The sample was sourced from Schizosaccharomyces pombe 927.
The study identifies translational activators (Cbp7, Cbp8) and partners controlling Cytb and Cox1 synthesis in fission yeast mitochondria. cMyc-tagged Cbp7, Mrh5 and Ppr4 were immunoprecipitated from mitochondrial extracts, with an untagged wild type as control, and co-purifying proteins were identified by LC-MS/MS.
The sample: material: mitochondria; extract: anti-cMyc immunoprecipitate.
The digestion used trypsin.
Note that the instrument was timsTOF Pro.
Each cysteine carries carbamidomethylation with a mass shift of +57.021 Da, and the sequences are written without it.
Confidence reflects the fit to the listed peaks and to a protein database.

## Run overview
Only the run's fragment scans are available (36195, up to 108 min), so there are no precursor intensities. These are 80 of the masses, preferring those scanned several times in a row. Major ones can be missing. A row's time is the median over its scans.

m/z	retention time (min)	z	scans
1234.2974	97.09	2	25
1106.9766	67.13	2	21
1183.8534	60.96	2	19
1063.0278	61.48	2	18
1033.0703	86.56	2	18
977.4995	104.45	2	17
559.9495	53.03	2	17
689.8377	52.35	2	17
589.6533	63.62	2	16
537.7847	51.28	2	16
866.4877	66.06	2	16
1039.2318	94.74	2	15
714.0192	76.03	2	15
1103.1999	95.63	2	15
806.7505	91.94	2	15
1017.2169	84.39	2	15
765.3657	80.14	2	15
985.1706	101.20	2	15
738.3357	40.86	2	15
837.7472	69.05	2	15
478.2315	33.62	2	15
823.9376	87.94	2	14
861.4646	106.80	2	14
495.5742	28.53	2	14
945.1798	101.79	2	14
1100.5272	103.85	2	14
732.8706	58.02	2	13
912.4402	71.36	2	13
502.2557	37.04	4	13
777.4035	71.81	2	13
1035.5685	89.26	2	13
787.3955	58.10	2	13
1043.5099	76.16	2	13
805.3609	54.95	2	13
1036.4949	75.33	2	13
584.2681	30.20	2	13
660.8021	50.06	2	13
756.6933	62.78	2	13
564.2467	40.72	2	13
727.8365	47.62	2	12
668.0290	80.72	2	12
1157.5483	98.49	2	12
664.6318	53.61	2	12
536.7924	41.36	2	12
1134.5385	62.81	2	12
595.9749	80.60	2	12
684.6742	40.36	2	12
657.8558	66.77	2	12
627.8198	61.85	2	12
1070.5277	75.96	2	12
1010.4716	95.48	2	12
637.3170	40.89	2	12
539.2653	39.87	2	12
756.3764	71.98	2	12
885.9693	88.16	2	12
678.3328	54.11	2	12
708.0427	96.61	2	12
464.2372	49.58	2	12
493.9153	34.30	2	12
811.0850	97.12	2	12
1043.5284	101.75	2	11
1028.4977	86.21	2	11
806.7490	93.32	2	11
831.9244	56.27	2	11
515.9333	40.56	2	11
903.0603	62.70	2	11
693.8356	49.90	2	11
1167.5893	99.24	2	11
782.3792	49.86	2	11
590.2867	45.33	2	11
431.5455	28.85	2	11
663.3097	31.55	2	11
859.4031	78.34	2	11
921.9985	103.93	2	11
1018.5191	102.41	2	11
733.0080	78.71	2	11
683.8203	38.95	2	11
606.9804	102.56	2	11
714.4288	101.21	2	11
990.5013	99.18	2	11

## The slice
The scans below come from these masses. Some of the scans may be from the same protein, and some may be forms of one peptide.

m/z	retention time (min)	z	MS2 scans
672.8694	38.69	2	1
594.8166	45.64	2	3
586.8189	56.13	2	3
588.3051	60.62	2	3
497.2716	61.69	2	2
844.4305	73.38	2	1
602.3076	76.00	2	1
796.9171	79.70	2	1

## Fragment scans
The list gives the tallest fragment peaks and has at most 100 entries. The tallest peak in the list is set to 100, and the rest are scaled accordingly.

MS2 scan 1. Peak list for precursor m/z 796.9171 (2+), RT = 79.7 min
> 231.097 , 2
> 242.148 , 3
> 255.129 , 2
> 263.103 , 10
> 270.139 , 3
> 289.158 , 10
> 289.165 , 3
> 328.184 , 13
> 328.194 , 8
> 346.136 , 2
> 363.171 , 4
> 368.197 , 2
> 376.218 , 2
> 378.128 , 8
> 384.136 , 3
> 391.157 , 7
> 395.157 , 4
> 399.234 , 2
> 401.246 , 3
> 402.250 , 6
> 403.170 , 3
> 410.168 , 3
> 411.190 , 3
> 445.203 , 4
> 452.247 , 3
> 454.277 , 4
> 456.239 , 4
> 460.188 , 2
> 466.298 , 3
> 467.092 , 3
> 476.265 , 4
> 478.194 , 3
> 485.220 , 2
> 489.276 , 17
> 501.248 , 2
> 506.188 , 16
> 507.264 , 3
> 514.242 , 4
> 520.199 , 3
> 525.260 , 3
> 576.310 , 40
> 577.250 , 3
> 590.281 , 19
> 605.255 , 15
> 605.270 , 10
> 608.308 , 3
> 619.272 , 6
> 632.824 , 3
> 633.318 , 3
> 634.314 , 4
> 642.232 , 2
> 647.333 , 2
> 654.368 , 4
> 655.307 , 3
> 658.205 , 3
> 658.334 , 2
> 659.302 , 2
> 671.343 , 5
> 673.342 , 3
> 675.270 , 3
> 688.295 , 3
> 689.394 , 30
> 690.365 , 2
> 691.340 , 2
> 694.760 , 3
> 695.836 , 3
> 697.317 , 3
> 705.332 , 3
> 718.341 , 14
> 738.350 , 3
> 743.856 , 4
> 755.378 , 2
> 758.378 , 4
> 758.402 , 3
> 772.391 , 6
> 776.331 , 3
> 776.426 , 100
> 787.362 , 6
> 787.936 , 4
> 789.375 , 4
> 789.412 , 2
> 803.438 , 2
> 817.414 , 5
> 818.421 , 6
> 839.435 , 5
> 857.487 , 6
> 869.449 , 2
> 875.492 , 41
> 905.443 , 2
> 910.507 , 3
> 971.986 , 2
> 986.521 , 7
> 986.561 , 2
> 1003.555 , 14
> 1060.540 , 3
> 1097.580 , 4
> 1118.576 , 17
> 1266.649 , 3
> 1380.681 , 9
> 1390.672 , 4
Annotated peaks: 289.165 (y2 +NR), 402.250 (y3 +L), 489.276 (y4 +S), 576.310 (y5 +S), 689.394 (y6 +L), 776.426 (y7 +S), 875.492 (y8 +V), 1003.555 (y9 +Q), 1118.576 (y10 +D), 633.318 (y11^2+ +F), 1380.681 (y12 +D), 328.184 (b3 +IVD), 590.281 (b5 +FD), 718.341 (b6 +Q), 817.414 (b7 +V), 758.402 (y7-18), 857.487 (y8-18), 986.521 (y9-17), 789.412 (a7), 263.103 (internal-DF), 378.128 (internal-DFD), 506.188 (internal-DFDQ)
Top candidate: IVDFDQVSLSSLNR 99%
From: tRNA threonylcarbamoyladenosine dehydratase (tcd1, O13861)

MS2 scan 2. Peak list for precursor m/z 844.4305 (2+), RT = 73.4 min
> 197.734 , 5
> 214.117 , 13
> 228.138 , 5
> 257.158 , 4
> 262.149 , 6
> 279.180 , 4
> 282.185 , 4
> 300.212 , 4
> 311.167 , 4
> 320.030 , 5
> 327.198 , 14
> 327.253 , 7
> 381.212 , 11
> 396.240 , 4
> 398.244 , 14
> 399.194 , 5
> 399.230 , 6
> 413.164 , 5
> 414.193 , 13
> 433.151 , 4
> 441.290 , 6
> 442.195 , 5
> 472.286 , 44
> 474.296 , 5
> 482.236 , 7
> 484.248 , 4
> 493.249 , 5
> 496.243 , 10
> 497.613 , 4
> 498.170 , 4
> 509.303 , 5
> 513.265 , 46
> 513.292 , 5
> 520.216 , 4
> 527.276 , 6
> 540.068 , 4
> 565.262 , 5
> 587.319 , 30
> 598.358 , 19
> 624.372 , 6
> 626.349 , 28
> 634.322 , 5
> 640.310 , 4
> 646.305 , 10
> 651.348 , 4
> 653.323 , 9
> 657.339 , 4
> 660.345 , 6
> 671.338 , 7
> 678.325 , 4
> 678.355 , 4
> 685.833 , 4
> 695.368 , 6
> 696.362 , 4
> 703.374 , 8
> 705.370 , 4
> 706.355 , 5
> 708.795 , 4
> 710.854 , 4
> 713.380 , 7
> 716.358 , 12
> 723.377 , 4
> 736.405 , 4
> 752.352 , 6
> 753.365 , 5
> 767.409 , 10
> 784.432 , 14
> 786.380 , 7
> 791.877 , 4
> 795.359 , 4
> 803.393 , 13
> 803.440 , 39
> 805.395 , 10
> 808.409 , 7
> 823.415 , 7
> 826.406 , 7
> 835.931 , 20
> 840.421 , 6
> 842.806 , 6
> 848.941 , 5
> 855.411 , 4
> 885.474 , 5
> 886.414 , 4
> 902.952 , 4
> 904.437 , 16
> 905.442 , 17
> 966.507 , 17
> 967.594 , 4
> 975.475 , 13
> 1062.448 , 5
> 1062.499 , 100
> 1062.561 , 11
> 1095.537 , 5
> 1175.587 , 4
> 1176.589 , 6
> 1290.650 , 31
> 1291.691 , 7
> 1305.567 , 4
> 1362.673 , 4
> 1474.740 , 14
Annotated peaks: 262.149 (y2 +SR), 472.286 (y4 +PL), 587.319 (y5 +D), 716.358 (y6 +E), 803.393 (y7 +S), 904.437 (y8 +T), 975.475 (y9 +A), 1062.499 (y10 +S), 1175.587 (y11 +I), 1474.740 (y14 +IAD), 214.117 (b2 +VN), 327.198 (b3 +I), 398.244 (b4 +A), 513.265 (b5 +D), 626.349 (b6 +I), 713.380 (b7 +S), 784.432 (b8 +A), 885.474 (b9 +T), 886.414 (y8-18), 786.380 (y15-17^2+), 381.212 (b4-17), 496.243 (b5-17), 695.368 (b7-18), 696.362 (b7-17), 598.358 (a6), 835.931 (precursor-17^2+), 905.442 (y8 M+1)
Top candidate: VNIADISATSEDPLSR 99%
From: tRNA threonylcarbamoyladenosine dehydratase (tcd1, O13861)

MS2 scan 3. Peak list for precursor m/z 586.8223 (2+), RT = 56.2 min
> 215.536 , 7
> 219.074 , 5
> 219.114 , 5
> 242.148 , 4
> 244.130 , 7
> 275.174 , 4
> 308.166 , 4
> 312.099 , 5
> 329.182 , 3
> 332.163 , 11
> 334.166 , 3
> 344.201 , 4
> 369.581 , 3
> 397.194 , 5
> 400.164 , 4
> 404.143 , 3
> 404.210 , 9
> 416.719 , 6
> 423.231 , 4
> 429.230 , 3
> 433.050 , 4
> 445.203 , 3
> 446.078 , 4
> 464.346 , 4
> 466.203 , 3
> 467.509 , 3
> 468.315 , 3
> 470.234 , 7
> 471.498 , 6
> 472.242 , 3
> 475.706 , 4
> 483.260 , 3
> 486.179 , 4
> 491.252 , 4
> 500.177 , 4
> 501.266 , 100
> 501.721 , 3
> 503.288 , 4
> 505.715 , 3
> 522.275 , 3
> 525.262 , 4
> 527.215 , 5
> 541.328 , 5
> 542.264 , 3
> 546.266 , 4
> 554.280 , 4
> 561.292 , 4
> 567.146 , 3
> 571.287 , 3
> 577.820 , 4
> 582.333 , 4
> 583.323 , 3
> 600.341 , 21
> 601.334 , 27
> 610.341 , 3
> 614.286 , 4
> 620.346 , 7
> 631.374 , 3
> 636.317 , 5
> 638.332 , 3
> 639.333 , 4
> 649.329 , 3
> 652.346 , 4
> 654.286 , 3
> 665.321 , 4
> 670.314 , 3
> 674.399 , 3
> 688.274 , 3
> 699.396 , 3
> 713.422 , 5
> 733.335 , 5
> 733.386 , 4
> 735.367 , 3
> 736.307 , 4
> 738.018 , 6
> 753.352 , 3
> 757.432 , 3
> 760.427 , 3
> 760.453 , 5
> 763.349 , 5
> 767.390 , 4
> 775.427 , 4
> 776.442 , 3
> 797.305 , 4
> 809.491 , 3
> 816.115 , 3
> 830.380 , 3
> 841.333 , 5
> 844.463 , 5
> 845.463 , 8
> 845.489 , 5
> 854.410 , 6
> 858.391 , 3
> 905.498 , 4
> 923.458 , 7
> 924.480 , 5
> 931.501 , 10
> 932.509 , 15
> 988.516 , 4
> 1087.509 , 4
Annotated peaks: 275.174 (y3 +AGK), 404.210 (y4 +E), 501.266 (y5 +P), 600.341 (y6 +V), 713.422 (y7 +I), 844.463 (y8 +M), 931.501 (y9 +S), 242.148 (b2 +LQ), 329.182 (b3 +S), 483.260 (y5-18), 582.333 (y6-18), 577.820 (precursor-18^2+), 332.163 (internal-SMI), 344.201 (internal-MIV)
Top candidate: LQSMIVPEAGK 99%
From: tRNA threonylcarbamoyladenosine dehydratase (tcd1, O13861)

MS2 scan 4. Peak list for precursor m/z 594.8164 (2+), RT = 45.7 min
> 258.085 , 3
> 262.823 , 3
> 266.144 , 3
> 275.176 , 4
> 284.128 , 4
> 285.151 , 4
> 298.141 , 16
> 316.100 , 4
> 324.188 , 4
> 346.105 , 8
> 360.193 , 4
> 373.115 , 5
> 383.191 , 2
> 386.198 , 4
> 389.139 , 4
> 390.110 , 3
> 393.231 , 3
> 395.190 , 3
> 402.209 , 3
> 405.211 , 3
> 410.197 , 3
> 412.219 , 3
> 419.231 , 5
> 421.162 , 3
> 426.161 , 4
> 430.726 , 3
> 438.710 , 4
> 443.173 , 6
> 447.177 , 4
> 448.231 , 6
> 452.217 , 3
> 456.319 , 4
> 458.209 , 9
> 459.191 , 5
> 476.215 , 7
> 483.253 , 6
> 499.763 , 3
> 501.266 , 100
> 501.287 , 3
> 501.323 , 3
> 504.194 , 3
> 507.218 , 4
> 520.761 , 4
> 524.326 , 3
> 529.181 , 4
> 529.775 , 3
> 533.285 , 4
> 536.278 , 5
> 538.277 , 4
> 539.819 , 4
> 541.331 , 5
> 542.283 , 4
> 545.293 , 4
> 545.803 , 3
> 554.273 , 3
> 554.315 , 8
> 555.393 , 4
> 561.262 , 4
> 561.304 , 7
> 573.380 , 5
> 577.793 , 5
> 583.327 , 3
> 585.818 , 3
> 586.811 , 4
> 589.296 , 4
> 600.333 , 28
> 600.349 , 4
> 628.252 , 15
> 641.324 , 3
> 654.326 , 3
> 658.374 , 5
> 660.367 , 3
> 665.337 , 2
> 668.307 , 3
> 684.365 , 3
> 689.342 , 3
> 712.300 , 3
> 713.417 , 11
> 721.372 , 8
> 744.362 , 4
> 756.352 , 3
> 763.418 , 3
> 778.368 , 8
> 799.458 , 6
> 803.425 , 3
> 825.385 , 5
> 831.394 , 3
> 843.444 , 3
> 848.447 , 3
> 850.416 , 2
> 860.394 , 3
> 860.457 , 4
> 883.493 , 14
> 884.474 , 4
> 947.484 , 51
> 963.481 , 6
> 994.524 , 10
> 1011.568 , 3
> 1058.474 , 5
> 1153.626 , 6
Against scan 3, the neutral mass is about 15.99 Da heavier. Recurring here: scan 3's y3, y5, y6 and y7. Shifted by that mass: that scan's y8 to 860.457, y9 to 947.484.
Annotated peaks: 275.176 (y3 +AGK), 501.266 (y5 +PE), 600.333 (y6 +V), 713.417 (y7 +I), 860.457 (y8 +M(+15.99)), 430.726 (y8^2+), 947.484 (y9 +S), 538.277 (y10^2+ +Q), 476.215 (b4), 589.296 (b5 +I), 386.198 (y4-18), 483.253 (y5-18), 412.219 (b4-64), 458.209 (b4-18), 459.191 (b4-17), 561.304 (a5), 585.818 (precursor-18^2+), 298.141 (internal-PEA), 360.193 (internal-M(+15.99)IV)
Top candidate: LQSM(+15.99)IVPEAGK 99%
From: tRNA threonylcarbamoyladenosine dehydratase (tcd1, O13861)

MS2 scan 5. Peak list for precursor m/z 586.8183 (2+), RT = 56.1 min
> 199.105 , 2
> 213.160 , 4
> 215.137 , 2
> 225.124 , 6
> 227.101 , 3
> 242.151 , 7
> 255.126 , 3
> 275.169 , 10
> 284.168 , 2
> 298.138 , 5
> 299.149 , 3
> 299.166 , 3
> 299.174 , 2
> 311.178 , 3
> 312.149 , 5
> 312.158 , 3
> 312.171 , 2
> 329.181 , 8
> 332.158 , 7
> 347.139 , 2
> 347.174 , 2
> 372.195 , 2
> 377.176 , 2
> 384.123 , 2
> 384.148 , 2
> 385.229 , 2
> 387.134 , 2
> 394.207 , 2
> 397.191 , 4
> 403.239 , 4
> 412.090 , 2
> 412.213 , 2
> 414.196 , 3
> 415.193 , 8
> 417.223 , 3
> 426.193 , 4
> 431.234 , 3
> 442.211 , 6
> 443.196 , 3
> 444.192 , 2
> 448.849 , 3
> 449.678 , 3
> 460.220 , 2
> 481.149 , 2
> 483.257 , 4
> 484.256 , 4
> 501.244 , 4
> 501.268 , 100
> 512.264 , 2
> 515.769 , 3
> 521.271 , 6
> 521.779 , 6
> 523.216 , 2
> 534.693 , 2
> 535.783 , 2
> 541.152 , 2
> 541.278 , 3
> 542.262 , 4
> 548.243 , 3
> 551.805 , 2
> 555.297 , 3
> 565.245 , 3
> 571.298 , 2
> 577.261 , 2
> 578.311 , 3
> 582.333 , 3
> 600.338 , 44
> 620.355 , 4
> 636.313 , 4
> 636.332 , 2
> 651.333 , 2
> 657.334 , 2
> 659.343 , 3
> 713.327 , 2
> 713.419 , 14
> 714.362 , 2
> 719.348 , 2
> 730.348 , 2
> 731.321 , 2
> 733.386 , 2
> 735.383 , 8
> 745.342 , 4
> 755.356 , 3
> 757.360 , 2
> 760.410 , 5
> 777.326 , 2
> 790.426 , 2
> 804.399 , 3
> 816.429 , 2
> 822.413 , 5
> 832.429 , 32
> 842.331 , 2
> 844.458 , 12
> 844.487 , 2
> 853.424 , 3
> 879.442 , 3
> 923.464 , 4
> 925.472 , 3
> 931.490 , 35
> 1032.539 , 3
Same precursor as scan 3 and at about the same time. The peaks in common include scan 3's b2, b3, y3, y5, y6, y7, y8 and y9.
Annotated peaks: 275.169 (y3 +AGK), 501.268 (y5 +PE), 600.338 (y6 +V), 713.419 (y7 +I), 844.458 (y8 +M), 931.490 (y9 +S), 242.151 (b2 +LQ), 329.181 (b3 +S), 460.220 (b4 +M), 483.257 (y5-18), 582.333 (y6-18), 521.271 (y10-18^2+), 225.124 (b2-17), 312.158 (b3-17), 442.211 (b4-18), 443.196 (b4-17), 555.297 (b5-18), 578.311 (precursor-17^2+), 199.105 (internal-PE-28), 213.160 (internal-IV), 227.101 (internal-PE), 298.138 (internal-PEA), 347.139 (internal-QSM), 431.234 (internal-SMIV)
Top candidate: LQSMIVPEAGK 99%
From: tRNA threonylcarbamoyladenosine dehydratase (tcd1, O13861)

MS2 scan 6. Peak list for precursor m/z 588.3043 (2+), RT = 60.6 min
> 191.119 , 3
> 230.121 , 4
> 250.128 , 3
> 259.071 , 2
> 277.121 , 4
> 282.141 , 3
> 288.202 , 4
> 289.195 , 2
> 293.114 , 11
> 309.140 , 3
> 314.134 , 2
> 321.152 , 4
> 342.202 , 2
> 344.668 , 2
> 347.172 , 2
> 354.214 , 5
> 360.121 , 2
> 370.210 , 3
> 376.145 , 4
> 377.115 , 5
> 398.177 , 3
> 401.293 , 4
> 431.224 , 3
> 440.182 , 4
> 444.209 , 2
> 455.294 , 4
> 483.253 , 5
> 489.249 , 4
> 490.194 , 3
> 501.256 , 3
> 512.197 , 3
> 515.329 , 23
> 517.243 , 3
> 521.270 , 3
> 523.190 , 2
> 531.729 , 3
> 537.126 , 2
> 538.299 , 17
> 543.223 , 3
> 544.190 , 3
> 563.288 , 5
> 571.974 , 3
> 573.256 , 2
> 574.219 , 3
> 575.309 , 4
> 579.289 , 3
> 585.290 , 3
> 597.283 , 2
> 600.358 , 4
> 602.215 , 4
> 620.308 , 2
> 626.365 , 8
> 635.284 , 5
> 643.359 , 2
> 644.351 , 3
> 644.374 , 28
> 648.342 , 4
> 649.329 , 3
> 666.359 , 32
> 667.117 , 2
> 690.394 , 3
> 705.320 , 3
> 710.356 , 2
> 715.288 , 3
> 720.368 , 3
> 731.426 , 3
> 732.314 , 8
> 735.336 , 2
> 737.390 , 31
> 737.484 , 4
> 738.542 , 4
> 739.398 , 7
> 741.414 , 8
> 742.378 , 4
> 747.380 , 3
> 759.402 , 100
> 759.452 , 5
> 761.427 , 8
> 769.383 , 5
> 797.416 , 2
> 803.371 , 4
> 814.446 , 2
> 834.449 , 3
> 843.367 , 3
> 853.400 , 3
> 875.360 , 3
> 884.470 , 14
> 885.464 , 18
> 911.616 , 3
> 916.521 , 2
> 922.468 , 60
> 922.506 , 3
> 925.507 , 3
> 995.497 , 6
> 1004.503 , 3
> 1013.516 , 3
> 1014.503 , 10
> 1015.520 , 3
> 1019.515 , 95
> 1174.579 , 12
Annotated peaks: 288.202 (y2 +IR), 401.293 (y3 +L), 515.329 (y4 +N), 644.374 (y5 +E), 759.402 (y6 +D), 922.468 (y7 +Y), 1019.515 (y8 +P), 626.365 (y5-18), 742.378 (y6-17), 501.256 (y8-18^2+)
Top candidate: GVPYDENLIR 99%
From: tRNA threonylcarbamoyladenosine dehydratase (tcd1, O13861)
Apparently also in the isolation window: YEFAQSIYR (2+, m/z 588.78): 293.114 (b2), 440.182 (b3), 538.299 (y4), 666.359 (y5), 884.470 (y7)

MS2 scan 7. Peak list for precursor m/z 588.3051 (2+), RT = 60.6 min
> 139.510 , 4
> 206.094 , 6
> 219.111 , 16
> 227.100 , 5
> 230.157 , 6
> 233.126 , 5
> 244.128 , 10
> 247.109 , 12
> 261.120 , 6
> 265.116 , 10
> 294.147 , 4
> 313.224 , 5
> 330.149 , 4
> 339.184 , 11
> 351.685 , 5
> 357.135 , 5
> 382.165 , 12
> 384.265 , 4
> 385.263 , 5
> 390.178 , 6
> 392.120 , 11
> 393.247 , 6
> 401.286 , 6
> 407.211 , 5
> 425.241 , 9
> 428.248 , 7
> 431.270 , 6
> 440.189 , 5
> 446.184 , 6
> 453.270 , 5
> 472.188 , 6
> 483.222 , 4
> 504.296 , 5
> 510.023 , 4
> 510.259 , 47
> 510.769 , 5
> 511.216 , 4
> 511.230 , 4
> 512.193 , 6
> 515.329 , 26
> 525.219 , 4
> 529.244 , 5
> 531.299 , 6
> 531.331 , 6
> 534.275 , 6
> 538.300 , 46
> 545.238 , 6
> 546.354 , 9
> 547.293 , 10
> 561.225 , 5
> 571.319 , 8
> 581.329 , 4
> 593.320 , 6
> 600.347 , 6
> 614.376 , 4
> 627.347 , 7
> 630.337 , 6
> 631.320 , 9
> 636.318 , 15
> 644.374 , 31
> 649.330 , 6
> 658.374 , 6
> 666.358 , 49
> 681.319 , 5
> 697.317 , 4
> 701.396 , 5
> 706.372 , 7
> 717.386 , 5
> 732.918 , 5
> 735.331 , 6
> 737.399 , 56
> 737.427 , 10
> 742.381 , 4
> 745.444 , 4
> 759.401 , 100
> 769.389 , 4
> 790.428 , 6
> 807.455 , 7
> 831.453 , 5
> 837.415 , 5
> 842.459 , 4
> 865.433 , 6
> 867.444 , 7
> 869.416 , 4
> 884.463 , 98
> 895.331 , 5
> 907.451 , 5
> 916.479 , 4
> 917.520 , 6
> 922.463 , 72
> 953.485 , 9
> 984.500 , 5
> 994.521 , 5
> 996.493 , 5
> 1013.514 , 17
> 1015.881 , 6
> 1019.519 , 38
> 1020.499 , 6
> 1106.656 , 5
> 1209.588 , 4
The same precursor as scan 6 and at about the same time. The peaks in common include that scan's y3, y4, y5, y6, y7 and y8.
Annotated peaks: 401.286 (y3 +LIR), 515.329 (y4 +N), 644.374 (y5 +E), 759.401 (y6 +D), 922.463 (y7 +Y), 1019.519 (y8 +P), 510.259 (y8^2+), 384.265 (y3-17), 627.347 (y5-17), 742.381 (y6-17)
Top candidate: GVPYDENLIR 99%
From: tRNA threonylcarbamoyladenosine dehydratase (tcd1, O13861)
Apparently also in the isolation window: YEFAQSIYR (2+, m/z 588.78): 511.216 (b4), 538.300 (y4), 666.358 (y5), 737.399 (y6), 884.463 (y7)

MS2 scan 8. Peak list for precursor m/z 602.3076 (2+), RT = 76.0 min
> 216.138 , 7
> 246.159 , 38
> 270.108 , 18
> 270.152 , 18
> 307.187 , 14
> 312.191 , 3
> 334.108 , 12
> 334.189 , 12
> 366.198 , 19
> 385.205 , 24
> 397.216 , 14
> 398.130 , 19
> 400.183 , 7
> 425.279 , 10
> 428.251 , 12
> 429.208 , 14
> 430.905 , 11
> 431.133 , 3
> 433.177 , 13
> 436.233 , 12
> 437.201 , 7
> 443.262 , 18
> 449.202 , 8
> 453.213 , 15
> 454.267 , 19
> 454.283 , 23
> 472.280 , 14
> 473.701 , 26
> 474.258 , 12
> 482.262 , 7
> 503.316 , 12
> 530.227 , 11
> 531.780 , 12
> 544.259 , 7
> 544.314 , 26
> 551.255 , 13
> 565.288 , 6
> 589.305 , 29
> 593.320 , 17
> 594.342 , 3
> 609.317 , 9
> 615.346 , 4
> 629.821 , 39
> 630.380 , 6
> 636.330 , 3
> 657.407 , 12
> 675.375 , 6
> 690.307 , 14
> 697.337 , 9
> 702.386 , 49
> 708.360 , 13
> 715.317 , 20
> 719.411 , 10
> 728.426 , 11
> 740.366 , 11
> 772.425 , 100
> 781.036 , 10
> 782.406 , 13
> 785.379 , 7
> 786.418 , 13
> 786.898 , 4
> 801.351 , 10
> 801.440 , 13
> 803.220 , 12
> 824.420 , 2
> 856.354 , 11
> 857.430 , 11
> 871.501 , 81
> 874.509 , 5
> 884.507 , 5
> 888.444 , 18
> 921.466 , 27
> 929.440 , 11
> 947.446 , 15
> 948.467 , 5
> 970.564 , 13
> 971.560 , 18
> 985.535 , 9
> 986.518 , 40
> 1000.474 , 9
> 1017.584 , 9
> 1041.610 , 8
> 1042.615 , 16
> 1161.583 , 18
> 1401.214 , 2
Annotated peaks: 246.159 (y2 +AR), 589.305 (y5 +EVD), 702.386 (y6 +I), 888.444 (y7 +W)
Top candidate: FAPWIEVDAR 50%
From: tRNA threonylcarbamoyladenosine dehydratase (tcd1, O13861), if the peptide is right

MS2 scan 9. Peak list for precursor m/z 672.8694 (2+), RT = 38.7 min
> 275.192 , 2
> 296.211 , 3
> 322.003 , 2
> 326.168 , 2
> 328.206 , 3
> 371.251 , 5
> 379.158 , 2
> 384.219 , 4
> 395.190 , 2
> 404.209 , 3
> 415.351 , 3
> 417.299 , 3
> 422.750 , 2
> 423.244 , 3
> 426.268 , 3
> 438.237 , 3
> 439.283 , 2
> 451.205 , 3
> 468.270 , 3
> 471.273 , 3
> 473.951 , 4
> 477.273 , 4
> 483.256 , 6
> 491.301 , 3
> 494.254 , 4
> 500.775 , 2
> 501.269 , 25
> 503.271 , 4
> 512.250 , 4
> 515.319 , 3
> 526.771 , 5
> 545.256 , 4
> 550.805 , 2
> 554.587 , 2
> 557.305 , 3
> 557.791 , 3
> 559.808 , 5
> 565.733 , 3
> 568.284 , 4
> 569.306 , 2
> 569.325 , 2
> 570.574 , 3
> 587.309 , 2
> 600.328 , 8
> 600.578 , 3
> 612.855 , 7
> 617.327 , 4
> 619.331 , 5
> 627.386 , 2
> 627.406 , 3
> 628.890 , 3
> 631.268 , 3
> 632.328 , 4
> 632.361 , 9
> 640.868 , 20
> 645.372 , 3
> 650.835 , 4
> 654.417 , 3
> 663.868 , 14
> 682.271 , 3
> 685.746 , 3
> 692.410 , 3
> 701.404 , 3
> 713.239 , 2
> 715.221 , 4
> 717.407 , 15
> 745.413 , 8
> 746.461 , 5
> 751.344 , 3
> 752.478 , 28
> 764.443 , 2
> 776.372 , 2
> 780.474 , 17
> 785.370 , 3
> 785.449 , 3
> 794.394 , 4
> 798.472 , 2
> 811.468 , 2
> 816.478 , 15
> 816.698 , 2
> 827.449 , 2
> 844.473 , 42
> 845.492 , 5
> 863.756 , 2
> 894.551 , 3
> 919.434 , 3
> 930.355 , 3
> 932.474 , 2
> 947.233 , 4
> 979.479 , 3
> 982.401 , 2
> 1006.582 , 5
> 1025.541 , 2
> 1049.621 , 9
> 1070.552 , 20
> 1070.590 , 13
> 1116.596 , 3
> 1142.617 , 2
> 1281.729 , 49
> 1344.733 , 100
Against scan 4, this peptide measures about 156.11 Da heavier. Shared peaks include that scan's y5 and y6. Moved by the same mass: that scan's b4 to 632.328 (b5 here), b5 to 745.413 (b6 here).
Annotated peaks: 404.209 (y4), 501.269 (y5 +P), 600.328 (y6 +V), 632.328 (b5), 745.413 (b6 +I), 844.473 (b7 +V), 471.273 (b8^2+ +P), 1070.552 (b9 +E), 483.256 (y5-18), 780.474 (b7-64), 827.449 (b7-17), 526.771 (b9-18^2+), 717.407 (a6), 816.478 (a7), 640.868 (precursor-64^2+), 663.868 (precursor-18^2+), 1344.733 (precursor)
Top candidate: RLQSM(+15.99)IVPEAGK 90%
From: tRNA threonylcarbamoyladenosine dehydratase (tcd1, O13861)

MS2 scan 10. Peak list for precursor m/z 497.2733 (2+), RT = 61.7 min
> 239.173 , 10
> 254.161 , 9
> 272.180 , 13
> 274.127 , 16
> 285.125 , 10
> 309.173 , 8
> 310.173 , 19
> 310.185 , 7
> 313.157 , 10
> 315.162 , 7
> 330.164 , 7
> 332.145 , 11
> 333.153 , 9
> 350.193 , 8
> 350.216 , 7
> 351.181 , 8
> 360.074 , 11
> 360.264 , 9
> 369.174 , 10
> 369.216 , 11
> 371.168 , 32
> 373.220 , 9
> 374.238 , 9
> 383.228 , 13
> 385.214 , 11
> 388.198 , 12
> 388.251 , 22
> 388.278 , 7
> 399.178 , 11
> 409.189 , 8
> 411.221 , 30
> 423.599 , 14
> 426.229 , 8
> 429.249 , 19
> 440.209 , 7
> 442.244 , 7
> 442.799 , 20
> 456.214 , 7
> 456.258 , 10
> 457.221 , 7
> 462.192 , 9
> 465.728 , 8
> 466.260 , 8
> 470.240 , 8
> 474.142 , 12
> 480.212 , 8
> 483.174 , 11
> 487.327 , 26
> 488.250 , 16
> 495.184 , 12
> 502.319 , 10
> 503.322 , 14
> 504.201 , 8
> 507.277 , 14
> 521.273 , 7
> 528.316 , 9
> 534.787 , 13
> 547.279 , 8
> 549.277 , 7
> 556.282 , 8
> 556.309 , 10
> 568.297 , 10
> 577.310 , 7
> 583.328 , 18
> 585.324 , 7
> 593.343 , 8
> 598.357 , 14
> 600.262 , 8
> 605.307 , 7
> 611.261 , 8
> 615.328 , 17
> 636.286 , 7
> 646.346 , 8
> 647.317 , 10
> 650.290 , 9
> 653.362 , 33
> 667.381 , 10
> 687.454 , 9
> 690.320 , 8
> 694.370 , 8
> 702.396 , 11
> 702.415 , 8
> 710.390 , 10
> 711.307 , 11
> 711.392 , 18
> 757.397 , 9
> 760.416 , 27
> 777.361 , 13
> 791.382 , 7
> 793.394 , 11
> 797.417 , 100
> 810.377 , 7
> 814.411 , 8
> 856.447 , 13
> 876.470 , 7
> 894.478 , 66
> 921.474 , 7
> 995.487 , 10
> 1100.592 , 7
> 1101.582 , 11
Annotated peaks: 310.173 (y2 +YK), 411.221 (y3 +T), 710.390 (y5 +WI), 797.417 (y6 +S), 894.478 (y7 +P), 470.240 (b4), 583.328 (b5 +I), 507.277 (y4-17), 876.470 (y7-18), 442.244 (a4), 488.250 (internal-SWIT)
Top candidate: VPSWITYK 99%
From: tRNA threonylcarbamoyladenosine dehydratase (tcd1, O13861)

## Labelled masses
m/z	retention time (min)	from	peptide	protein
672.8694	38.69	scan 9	RLQSM(+15.99)IVPEAGK	tcd1
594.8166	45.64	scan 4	LQSM(+15.99)IVPEAGK	tcd1
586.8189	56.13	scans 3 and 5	LQSMIVPEAGK	tcd1
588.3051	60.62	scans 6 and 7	GVPYDENLIR	tcd1
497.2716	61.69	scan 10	VPSWITYK	tcd1
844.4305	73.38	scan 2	VNIADISATSEDPLSR	tcd1
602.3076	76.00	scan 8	FAPWIEVDAR (uncertain)	tcd1, if the peptide is right
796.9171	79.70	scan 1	IVDFDQVSLSSLNR	tcd1

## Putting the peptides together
- Scans 1, 2, 3, 4, 5, 6, 7, 9 and 10: 6 peptides of tRNA threonylcarbamoyladenosine dehydratase (tcd1, O13861). These scans cover residues 6-13, 43-54, 80-89, 138-151 and 243-258 of its 468 residues. Scan 8 may belong here too.